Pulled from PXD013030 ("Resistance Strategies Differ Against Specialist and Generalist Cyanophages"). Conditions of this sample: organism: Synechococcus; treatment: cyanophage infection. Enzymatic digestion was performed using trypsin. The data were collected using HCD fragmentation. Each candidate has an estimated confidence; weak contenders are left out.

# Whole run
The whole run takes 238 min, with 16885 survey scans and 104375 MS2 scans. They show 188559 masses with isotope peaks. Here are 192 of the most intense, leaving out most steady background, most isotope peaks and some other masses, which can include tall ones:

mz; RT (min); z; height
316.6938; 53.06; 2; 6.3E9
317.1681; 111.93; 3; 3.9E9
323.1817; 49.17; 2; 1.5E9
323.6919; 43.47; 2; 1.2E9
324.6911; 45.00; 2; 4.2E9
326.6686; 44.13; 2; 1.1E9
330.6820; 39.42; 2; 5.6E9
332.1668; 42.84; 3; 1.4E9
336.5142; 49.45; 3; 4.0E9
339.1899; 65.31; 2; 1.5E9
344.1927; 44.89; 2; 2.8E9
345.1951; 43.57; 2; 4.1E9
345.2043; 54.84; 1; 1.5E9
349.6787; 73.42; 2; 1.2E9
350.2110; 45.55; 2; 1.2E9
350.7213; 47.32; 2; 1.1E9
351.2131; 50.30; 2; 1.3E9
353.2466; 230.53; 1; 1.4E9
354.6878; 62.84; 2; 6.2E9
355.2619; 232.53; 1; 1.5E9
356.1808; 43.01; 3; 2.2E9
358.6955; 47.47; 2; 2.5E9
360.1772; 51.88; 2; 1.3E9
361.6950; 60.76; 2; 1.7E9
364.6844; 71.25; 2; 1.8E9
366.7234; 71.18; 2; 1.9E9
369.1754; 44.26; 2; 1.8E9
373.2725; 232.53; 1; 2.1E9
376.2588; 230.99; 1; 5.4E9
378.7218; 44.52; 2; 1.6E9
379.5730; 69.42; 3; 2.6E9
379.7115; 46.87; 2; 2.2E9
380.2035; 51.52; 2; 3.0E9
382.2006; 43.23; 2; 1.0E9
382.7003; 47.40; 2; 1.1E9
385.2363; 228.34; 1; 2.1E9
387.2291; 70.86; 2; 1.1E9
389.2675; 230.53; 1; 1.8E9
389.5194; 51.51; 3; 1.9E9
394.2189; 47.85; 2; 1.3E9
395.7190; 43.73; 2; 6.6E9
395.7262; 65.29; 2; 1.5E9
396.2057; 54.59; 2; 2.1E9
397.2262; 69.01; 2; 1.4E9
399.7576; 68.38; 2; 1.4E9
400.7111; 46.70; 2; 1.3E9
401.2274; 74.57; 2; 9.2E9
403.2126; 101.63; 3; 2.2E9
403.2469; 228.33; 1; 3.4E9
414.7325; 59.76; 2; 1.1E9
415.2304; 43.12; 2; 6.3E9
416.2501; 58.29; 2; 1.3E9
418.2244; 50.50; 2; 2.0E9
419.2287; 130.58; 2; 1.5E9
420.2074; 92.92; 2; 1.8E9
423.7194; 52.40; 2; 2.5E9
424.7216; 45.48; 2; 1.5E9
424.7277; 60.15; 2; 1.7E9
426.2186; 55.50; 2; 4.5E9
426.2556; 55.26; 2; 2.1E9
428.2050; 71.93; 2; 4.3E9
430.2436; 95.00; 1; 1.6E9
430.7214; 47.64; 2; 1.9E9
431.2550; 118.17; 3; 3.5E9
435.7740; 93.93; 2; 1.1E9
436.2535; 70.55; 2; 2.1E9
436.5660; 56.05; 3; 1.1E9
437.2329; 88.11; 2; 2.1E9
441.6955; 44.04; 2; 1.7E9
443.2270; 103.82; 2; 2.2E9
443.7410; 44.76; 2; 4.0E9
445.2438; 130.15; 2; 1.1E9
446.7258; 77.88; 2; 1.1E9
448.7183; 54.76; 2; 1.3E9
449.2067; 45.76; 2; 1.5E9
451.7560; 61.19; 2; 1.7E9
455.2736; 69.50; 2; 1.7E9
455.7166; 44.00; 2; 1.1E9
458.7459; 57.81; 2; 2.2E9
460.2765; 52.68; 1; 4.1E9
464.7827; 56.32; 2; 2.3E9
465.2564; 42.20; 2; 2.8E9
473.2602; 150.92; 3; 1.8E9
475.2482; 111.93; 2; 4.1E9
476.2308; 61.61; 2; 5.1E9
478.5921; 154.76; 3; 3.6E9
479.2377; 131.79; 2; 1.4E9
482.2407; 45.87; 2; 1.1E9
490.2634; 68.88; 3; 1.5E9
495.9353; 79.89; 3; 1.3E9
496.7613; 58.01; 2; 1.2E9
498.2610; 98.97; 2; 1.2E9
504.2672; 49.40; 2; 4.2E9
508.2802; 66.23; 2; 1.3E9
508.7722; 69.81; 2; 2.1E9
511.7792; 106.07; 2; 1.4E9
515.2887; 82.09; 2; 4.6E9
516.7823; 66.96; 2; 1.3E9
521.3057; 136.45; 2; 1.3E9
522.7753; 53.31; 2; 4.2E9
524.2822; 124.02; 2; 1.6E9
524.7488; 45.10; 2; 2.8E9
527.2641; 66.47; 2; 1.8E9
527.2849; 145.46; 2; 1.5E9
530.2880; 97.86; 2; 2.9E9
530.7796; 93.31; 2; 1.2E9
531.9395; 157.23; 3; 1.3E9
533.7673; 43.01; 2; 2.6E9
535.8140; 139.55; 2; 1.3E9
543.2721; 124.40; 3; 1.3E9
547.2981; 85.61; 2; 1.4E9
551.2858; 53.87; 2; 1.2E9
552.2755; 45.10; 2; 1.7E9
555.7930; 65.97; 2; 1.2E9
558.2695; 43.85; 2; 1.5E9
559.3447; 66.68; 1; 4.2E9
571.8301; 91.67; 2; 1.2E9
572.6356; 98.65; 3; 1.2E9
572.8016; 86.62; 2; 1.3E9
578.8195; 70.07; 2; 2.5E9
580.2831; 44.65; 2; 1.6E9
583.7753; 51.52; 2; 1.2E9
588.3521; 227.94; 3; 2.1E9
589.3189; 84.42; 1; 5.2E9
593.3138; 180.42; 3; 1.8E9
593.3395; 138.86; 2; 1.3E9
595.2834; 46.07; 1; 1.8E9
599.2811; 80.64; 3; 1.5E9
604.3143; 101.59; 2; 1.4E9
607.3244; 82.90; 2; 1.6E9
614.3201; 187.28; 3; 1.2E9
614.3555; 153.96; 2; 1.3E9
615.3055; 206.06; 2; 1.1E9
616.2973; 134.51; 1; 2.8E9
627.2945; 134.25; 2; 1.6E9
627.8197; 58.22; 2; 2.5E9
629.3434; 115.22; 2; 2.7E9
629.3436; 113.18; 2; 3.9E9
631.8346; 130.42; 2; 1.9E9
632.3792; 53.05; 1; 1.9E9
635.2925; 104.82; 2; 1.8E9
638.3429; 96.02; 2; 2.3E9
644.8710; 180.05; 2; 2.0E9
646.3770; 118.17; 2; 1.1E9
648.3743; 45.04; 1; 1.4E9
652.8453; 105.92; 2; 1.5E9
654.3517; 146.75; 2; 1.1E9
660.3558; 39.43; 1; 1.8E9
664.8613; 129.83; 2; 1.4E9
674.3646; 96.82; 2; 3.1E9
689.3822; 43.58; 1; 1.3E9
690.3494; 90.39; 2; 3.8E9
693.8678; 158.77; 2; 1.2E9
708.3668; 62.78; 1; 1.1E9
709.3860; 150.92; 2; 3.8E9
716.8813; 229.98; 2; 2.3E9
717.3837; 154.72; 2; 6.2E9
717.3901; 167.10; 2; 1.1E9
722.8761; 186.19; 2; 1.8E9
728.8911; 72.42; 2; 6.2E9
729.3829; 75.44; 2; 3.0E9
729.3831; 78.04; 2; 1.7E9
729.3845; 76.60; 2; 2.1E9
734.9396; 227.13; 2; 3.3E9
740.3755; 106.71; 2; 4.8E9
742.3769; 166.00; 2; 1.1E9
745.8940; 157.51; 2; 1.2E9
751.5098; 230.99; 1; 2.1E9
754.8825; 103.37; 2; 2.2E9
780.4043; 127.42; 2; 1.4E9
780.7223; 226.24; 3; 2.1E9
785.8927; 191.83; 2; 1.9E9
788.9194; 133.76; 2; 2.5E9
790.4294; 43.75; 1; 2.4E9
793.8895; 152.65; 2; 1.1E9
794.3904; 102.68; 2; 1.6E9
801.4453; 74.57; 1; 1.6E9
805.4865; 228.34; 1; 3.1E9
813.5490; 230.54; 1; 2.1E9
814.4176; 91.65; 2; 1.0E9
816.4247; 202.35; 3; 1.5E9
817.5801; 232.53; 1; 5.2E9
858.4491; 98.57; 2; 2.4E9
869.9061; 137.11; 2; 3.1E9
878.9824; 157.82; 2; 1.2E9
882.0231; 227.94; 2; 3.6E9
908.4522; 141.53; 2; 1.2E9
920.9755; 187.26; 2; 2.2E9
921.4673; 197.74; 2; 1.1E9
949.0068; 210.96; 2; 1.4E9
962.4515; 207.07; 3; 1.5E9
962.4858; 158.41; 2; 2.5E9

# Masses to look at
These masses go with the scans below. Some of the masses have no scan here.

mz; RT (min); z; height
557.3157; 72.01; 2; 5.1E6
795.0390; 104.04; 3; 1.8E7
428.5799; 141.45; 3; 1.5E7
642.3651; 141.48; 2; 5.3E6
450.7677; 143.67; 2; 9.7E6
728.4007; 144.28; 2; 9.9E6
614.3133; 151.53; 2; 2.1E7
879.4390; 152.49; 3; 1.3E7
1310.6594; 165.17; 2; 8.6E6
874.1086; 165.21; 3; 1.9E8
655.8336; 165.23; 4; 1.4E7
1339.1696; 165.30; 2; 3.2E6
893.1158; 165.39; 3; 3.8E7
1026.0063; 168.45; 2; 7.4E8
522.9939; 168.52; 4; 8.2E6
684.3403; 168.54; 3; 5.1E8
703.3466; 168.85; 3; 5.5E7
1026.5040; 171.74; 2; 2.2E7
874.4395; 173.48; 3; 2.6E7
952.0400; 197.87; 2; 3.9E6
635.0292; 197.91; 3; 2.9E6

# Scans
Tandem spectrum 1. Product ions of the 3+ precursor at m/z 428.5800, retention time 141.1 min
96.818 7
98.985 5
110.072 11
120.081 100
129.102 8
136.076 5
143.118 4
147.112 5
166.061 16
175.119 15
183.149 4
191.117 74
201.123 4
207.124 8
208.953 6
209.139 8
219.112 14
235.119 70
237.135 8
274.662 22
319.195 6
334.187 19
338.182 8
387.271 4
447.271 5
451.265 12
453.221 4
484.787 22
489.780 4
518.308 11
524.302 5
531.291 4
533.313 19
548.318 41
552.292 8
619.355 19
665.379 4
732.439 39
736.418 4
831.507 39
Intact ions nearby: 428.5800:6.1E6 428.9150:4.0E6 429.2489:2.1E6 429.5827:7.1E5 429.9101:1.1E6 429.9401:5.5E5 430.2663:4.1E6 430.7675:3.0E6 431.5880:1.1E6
Match: AFPHVIAPLYR (99%)
Peak annotations: 120.081 [F immonium]; 191.117 [a2]; 235.119 [int. PH]; 548.318 [y4]; 831.507 [y7]; 732.439 [y6]; 274.662 [y4^2+]; 484.787 [y8^2+]; 533.313 [y9^2+]; 619.355 [y5]; 334.187 [int. PHV]; 175.119 [y1]; 219.112 [b2]; 451.265 [y3]; 110.072 [H immonium]; 518.308 [int. PHVIA]; 237.135 [int. HV]; 552.292 [b5]; 209.139 [int. HV-CO]; 207.124 [int. PH-CO]; 338.182 [y2]; 136.076 [Y immonium]; 447.271 [int. PHVI]; 736.418 [b7]; 665.379 [b6]; 531.291 [y4-NH3]; 453.221 [b4]

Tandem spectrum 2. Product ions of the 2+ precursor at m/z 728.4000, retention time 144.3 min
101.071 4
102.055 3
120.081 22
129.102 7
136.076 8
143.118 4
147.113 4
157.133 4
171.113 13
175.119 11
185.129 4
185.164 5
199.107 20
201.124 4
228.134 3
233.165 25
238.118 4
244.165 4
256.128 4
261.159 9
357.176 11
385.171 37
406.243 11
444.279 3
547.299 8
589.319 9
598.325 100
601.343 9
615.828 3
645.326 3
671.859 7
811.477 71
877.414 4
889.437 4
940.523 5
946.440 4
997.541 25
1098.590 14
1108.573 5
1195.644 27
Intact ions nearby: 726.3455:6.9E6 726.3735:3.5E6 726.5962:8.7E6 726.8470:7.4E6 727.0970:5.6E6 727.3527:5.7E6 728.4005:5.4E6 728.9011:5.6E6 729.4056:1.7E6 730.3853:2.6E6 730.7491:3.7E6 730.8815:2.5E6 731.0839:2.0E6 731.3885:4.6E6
Match: LFPTGEPLGQQLR (99%)
Peak annotations: 598.325 [y11^2+]; 811.477 [y7]; 385.171 [int. PTGE]; 1195.644 [y11]; 233.165 [a2]; 997.541 [y9]; 120.081 [F immonium]; 199.107 [int. PT]; 1098.590 [y10]; 171.113 [int. LG]; 175.119 [y1]; 406.243 [y7^2+]; 261.159 [b2]; 601.343 [y5]; 589.319 [y11-H2O^2+]; 671.859 [y12^2+]; 940.523 [y8]; 238.118 [int. PTG-H2O]; 101.071 [Q immonium]; 256.128 [int. PTG]; 143.118 [int. LG-CO]; 645.326 [b6]; 102.055 [E immonium]

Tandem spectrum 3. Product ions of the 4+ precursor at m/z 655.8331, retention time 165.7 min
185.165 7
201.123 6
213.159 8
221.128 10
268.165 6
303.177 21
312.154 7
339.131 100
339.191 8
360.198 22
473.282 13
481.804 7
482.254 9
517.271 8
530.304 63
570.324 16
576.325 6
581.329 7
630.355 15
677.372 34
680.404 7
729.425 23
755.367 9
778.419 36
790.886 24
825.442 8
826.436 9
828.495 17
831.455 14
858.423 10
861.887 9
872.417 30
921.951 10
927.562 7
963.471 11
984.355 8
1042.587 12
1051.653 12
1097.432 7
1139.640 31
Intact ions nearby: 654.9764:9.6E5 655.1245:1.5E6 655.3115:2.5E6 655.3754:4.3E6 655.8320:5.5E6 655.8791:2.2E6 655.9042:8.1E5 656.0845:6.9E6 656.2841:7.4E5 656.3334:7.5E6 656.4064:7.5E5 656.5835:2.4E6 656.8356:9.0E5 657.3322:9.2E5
Match: APGITSGNDSAPLRGDAYVTFGLGQR (90%)
Peak annotations: 530.304 [y5]; 778.419 [y7]; 677.372 [y6]; 872.417 [b18^2+]; 790.886 [b17^2+]; 360.198 [y3]; 303.177 [y2]; 473.282 [y4]; 963.471 [b20-H2O^2+]; 921.951 [b19^2+]; 755.367 [b16^2+]; 825.442 [y15^2+]; 339.191 [y6^2+]; 268.165 [int. PGI]; 201.123 [int. VT]

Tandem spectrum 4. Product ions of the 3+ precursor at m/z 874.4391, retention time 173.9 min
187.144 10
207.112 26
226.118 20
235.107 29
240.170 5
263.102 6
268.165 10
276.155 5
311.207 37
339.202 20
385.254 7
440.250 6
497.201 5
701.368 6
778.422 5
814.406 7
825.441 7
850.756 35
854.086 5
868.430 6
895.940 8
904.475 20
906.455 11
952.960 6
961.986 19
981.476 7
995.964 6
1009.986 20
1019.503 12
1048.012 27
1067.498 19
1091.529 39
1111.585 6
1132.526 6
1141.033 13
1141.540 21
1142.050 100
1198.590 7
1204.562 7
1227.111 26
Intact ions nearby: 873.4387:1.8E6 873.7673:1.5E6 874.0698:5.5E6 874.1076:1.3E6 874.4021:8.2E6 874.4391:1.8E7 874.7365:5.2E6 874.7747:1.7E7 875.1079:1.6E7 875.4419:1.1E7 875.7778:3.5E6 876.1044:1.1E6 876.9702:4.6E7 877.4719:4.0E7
Match: APGITSGN(deam)DSAPLRGDAYVTFGLGQR (90%)
Peak annotations: 1142.050 [y22^2+]; 1091.529 [y21^2+]; 311.207 [a4]; 850.756 [y25^3+]; 235.107 [int. AY]; 1048.012 [y20^2+]; 207.112 [int. AY-CO]; 1227.111 [y24^2+]; 904.475 [y17^2+]; 226.118 [b3]; 339.202 [b4]; 961.986 [y18^2+]; 1019.503 [y19^2+]; 268.165 [int. PGI]; 825.441 [y15^2+]; 1198.590 [y23^2+]; 440.250 [b5]; 1111.585 [y10]; 868.430 [prec-H2O^3+]; 778.422 [y7]

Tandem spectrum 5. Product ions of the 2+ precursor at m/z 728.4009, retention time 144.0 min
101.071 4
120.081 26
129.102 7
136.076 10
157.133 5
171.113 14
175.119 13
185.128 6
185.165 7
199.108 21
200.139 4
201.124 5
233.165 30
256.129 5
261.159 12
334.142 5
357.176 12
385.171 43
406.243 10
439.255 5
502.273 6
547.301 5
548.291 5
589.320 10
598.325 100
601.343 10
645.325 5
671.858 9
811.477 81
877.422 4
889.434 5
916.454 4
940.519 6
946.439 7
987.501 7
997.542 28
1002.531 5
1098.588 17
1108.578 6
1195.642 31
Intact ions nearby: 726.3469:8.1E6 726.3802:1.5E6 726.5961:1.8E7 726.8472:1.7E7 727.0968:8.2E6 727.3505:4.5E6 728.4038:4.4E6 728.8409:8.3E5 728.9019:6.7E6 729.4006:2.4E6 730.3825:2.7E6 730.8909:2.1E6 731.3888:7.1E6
The same precursor as scan 2 and at about the same time. The peaks in common include that scan's y7, y7^2+, y8, y9, y10, y11, y11^2+ and y12^2+.
Match: LFPTGEPLGQQLR (99%)
Peak annotations: 598.325 [y11^2+]; 811.477 [y7]; 385.171 [int. PTGE]; 1195.642 [y11]; 233.165 [a2]; 997.542 [y9]; 120.081 [F immonium]; 199.108 [int. PT]; 1098.588 [y10]; 171.113 [int. LG]; 175.119 [y1]; 261.159 [b2]; 406.243 [y7^2+]; 601.343 [y5]; 589.320 [y11-H2O^2+]; 671.858 [y12^2+]; 940.519 [y8]; 256.129 [int. PTG]; 645.325 [b6]; 101.071 [Q immonium]

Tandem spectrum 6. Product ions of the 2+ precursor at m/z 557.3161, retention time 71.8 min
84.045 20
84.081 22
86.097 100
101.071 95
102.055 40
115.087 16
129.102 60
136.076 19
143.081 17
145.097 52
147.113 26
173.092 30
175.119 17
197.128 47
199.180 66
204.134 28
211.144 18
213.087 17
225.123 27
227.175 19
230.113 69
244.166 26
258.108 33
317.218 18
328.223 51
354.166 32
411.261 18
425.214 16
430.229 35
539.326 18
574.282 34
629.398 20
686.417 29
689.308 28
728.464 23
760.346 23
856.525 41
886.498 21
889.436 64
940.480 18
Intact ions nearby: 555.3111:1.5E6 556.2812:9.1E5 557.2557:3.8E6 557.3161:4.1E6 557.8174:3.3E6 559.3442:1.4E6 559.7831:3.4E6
Match: (cam)-AEQVNVVAVK (45%) / AE(cam)QVNVVAVK (25%)
Peak annotations for the leading candidate: 101.071 [a1]; 230.113 [a2]; 129.102 [y1-H2O]; 856.525 [y8]; 102.055 [E immonium]; 258.108 [b2]; 147.113 [y1]; 728.464 [y7]; 84.081 [K-NH3 immonium]; 84.045 [E-H2O immonium]; 629.398 [y6]; 317.218 [y3]

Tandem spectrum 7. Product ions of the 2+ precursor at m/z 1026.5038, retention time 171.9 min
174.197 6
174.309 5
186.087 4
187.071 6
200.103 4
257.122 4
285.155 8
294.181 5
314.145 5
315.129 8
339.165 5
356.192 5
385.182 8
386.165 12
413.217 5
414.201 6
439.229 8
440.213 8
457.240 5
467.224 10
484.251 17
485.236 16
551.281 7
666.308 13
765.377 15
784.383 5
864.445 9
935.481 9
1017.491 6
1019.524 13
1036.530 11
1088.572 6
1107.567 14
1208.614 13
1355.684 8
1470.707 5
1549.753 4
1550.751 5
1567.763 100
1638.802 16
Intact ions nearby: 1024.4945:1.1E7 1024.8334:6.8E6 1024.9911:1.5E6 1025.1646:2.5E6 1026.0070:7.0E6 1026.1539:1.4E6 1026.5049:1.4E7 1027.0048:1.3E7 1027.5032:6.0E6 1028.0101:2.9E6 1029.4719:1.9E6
Match: VGQQAPDFTATAVVDQEFK isolated at M+1 (85%)
Peak annotations: 1567.763 [y14]; 484.251 [b5]; 1638.802 [y15]; 765.377 [y6]; 1107.567 [y10]; 1208.614 [y11]; 666.308 [y5]; 1036.530 [y9]; 467.224 [b5-NH3]; 935.481 [y8]; 864.445 [y7]; 285.155 [b3]; 1355.684 [y12]; 385.182 [int. GQQA]; 551.281 [y4]; 1017.491 [prec-NH3^2+]; 314.145 [int. GQQ]; 784.383 [y14^2+]; 413.217 [b4]; 1550.751 [y14-H2O 13C]; 1470.707 [y13]; 294.181 [y2]; 200.103 [int. QA]; 1549.753 [y14-H2O]; 186.087 [int. GQ]; 257.122 [int. QQ]

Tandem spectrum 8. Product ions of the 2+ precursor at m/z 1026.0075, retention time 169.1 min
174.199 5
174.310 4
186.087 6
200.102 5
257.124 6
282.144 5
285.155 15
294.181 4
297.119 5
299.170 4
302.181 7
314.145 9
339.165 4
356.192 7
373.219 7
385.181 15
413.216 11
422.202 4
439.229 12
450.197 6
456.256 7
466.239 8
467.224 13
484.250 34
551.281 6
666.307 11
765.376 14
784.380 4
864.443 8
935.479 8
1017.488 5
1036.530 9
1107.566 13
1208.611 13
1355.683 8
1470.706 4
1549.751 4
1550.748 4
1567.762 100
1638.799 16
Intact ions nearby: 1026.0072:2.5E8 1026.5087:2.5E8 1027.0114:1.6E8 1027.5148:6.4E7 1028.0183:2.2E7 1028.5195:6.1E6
Match: VGQQAPDFTATAVVDQEFK (99%)
Peak annotations: 1567.762 [y14]; 484.250 [b5]; 1638.799 [y15]; 285.155 [b3]; 385.181 [int. GQQA]; 765.376 [y6]; 467.224 [b5-NH3]; 1208.611 [y11]; 1107.566 [y10]; 666.307 [y5]; 413.216 [b4]; 1036.530 [y9]; 314.145 [int. GQQ]; 466.239 [b5-H2O]; 935.479 [y8]; 864.443 [y7]; 1355.683 [y12]; 456.256 [a5]; 257.124 [int. QQ]; 186.087 [int. GQ]; 551.281 [y4]; 1017.488 [prec-NH3^2+]; 200.102 [int. QA]; 294.181 [y2]; 1550.748 [y14-H2O 13C]; 1470.706 [y13]; 1549.751 [y14-H2O]; 784.380 [y14^2+]

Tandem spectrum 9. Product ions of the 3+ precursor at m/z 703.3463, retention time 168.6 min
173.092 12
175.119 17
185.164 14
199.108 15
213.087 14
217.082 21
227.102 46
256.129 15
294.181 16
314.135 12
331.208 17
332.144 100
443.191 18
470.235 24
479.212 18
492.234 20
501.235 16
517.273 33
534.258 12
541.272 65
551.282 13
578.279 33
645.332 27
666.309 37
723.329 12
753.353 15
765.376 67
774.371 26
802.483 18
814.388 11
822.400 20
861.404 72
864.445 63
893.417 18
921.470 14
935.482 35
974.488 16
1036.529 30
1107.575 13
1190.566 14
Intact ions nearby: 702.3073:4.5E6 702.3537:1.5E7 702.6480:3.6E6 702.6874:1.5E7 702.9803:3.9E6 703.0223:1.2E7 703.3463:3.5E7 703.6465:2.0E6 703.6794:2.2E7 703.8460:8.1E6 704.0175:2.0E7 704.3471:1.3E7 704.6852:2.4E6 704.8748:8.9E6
Against scan 8, this peptide measures about 57.02 Da heavier. Recurring here: scan 8's y2, y4, y5, y6, y7, y8, y9 and y10. Moved by the same mass: that scan's b4 to 470.235, b5 to 541.272.
Match: (cam)-VGQQAPDFTATAVVDQEFK (70%)
Peak annotations: 765.376 [y6]; 541.272 [b5]; 864.445 [y7]; 666.309 [y5]; 935.482 [y8]; 1036.529 [y9]; 470.235 [b4]; 294.181 [y2]; 753.353 [b7]; 551.282 [y4]; 1107.575 [y10]; 534.258 [y4-NH3]

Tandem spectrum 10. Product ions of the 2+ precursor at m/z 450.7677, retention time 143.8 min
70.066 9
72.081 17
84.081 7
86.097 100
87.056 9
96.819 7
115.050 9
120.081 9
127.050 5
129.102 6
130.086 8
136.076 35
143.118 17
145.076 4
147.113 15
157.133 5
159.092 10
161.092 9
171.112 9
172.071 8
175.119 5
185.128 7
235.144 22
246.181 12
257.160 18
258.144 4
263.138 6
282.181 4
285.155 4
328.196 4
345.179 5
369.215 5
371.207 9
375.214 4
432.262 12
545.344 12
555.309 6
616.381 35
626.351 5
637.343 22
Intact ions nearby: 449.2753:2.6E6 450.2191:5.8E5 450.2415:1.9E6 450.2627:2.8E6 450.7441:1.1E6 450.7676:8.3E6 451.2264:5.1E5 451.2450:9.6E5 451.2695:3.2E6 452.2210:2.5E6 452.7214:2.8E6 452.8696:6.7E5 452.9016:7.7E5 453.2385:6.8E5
Match: GGGLALWVK (99%)
Peak annotations: 86.097 [L/I immonium]; 616.381 [y5]; 637.343 [b7-H2O]; 257.160 [a4]; 72.081 [V immonium]; 143.118 [int. GL-CO]; 147.113 [y1]; 432.262 [y3]; 246.181 [y2]; 545.344 [y4]; 159.092 [W immonium]; 115.050 [b2]; 87.056 [a2]; 371.207 [int. ALW]; 171.112 [int. GL]; 130.086 [y1-NH3]; 172.071 [b3]; 185.128 [int. LA]; 84.081 [K-NH3 immonium]; 129.102 [y1-H2O]; 157.133 [int. LA-CO]; 285.155 [b4]

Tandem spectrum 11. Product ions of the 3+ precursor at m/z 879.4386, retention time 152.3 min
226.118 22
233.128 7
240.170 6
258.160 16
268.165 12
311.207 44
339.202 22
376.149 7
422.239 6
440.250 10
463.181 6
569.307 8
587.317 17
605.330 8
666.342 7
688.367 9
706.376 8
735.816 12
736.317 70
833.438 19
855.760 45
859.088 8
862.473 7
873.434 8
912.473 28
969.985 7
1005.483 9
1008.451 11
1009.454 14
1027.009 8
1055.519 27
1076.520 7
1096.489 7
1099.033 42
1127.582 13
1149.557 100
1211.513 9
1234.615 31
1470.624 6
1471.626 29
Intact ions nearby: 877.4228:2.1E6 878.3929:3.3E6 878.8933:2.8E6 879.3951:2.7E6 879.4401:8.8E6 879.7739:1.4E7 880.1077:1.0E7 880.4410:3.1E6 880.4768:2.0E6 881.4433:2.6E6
Match: none found

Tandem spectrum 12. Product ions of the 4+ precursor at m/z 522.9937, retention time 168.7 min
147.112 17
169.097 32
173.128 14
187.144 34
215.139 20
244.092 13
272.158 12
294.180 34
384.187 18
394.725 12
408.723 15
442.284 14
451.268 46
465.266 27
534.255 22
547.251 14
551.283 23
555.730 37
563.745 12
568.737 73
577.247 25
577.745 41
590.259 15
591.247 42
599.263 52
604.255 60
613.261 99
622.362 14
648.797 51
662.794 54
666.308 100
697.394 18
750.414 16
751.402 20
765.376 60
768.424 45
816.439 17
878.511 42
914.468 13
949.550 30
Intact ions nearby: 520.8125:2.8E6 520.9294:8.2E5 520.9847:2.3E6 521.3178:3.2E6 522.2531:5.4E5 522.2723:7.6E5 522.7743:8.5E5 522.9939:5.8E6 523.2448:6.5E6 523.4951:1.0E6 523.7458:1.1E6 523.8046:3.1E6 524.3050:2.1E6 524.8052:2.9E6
Match: VGQQAPDFTATAVVDQEFK plus a calcium ion in place of two protons (+37.947 Da), site not determined (40%)
Peak annotations: 666.308 [y5]; 765.376 [y6]; 294.180 [y2]; 551.283 [y4]; 534.255 [y4-NH3]; 147.112 [y1]

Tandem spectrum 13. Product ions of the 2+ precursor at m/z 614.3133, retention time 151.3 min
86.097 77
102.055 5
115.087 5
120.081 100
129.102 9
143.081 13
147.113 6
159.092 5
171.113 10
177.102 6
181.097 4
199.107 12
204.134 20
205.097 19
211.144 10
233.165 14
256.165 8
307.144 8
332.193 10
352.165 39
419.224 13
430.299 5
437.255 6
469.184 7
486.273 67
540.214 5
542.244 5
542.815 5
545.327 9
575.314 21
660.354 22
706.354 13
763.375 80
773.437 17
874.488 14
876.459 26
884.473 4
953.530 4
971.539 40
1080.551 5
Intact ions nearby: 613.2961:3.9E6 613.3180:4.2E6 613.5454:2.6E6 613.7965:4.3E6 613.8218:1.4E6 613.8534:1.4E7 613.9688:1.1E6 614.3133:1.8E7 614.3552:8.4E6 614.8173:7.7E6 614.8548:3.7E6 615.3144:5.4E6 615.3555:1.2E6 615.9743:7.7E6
Match: FGFIGMGVSGGAK (99%)
Peak annotations: 120.081 [F immonium]; 763.375 [y9]; 86.097 [L/I immonium]; 352.165 [b3]; 876.459 [y10]; 575.314 [y7]; 205.097 [b2]; 706.354 [y8]; 419.224 [y5]; 171.113 [int. IG]; 332.193 [y4]; 129.102 [y1-H2O]; 177.102 [a2]; 147.113 [y1]; 1080.551 [y12]

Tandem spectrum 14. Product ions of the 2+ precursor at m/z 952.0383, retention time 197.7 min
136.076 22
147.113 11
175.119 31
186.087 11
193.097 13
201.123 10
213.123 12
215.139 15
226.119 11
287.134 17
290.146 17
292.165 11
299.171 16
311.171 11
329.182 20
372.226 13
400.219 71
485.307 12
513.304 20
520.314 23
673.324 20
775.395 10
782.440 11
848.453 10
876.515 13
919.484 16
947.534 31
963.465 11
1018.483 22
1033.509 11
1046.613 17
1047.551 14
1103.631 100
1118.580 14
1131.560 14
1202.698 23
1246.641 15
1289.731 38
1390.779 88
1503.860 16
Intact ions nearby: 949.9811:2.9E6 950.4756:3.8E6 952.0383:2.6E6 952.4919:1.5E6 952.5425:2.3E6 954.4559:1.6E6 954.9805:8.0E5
Match: LTNAITSVGVAELSTSVLK (99%)
Peak annotations: 1103.631 [y11]; 1390.779 [y14]; 400.219 [b4]; 1289.731 [y13]; 947.534 [y9]; 1202.698 [y12]; 513.304 [b5]; 329.182 [b3]; 1046.613 [y10]; 287.134 [int. TNA]; 1503.860 [y15]; 299.171 [int. NAI]; 215.139 [b2]; 372.226 [a4]; 485.307 [a5]; 782.440 [b8-H2O]; 186.087 [int. NA]; 311.171 [b3-H2O]; 147.113 [y1]; 201.123 [int. LS]

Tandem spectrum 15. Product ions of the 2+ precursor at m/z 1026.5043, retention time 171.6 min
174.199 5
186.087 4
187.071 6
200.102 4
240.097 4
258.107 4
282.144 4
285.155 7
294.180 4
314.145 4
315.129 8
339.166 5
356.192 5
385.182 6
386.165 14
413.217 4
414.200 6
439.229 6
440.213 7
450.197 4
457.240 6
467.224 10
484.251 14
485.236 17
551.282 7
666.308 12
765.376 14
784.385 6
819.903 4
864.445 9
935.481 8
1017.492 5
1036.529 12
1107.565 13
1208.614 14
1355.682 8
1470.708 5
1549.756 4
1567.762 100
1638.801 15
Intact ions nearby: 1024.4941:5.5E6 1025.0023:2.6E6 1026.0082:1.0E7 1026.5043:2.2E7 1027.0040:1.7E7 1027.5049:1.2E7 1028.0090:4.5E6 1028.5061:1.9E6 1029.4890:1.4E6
Match: VGQQAPDFTATAVVDQEFK isolated at M+1 (85%)
Peak annotations: 1567.762 [y14]; 1638.801 [y15]; 765.376 [y6]; 1208.614 [y11]; 484.251 [b5]; 1107.565 [y10]; 666.308 [y5]; 1036.529 [y9]; 467.224 [b5-NH3]; 864.445 [y7]; 1355.682 [y12]; 935.481 [y8]; 285.155 [b3]; 551.282 [y4]; 385.182 [int. GQQA]; 784.385 [y14^2+]; 1017.492 [prec-NH3^2+]; 1470.708 [y13]; 413.217 [b4]; 186.087 [int. GQ]; 200.102 [int. QA]; 314.145 [int. GQQ]; 240.097 [int. QE-H2O]; 1549.756 [y14-H2O]; 294.180 [y2]; 819.903 [y15^2+]; 258.107 [int. QE]

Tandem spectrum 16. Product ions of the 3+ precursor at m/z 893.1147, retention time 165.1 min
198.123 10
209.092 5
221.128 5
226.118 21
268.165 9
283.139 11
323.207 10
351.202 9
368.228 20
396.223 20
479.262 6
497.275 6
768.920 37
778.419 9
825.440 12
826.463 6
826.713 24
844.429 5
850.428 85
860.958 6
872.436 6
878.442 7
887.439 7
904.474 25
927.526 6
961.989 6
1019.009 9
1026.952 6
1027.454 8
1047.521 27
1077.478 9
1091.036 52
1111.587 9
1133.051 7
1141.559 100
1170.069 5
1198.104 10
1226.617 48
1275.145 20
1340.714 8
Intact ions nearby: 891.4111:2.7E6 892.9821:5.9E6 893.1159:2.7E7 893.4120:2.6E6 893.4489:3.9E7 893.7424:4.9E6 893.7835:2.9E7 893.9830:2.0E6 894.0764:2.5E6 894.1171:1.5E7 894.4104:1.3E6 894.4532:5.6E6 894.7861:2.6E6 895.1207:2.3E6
Compared with scan 4, this peptide measures about 56.03 Da heavier. Recurring here: scan 4's y7, y10, y15^2+, y17^2+ and y18^2+. Moved by the same mass, divided by the ion's charge: that scan's y19^2+ to 1047.521 (y20^2+ here).
Match: (cam)-APGITSGNDSAPLRGDAYVTFGLGQR (85%)
Peak annotations: 1141.559 [y22^2+]; 850.428 [y25^3+]; 1091.036 [y21^2+]; 1226.617 [y11]; 1047.521 [y20^2+]; 904.474 [y17^2+]; 226.118 [b2]; 396.223 [b4]; 368.228 [a4]; 1275.145 [y25^2+]; 825.440 [y15^2+]; 283.139 [b3]; 198.123 [a2]; 1198.104 [y23^2+]; 778.419 [y7]; 268.165 [int. PGI]; 1111.587 [y10]; 1019.009 [y19^2+]; 887.439 [prec-NH3^3+]; 1133.051 [y22-NH3^2+]; 961.989 [y18^2+]; 497.275 [b5]; 479.262 [b5-H2O]; 860.958 [y16^2+]

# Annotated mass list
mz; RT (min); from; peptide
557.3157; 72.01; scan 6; (cam)-AEQVNVVAVK (only a guess)
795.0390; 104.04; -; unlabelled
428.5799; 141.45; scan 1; AFPHVIAPLYR
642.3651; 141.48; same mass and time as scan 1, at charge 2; AFPHVIAPLYR
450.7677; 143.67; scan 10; GGGLALWVK
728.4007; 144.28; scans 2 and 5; LFPTGEPLGQQLR
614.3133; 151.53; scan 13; FGFIGMGVSGGAK
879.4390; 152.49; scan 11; unlabelled
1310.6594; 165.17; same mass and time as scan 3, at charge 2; APGITSGNDSAPLRGDAYVTFGLGQR
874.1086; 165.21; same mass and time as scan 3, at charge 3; APGITSGNDSAPLRGDAYVTFGLGQR
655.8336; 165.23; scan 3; APGITSGNDSAPLRGDAYVTFGLGQR
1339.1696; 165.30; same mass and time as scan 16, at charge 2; (cam)-APGITSGNDSAPLRGDAYVTFGLGQR
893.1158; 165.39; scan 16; (cam)-APGITSGNDSAPLRGDAYVTFGLGQR
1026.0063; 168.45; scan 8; VGQQAPDFTATAVVDQEFK
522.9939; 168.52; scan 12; VGQQAPDFTATAVVDQEFK with a calcium ion in place of two protons (+37.947 Da); the site is not settled (only a guess)
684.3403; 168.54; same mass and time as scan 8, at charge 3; VGQQAPDFTATAVVDQEFK
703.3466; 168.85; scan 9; (cam)-VGQQAPDFTATAVVDQEFK (uncertain)
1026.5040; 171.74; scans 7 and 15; VGQQAPDFTATAVVDQEFK isolated at M+1
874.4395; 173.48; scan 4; APGITSGN(deam)DSAPLRGDAYVTFGLGQR
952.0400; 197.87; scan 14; LTNAITSVGVAELSTSVLK
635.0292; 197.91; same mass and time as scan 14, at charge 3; LTNAITSVGVAELSTSVLK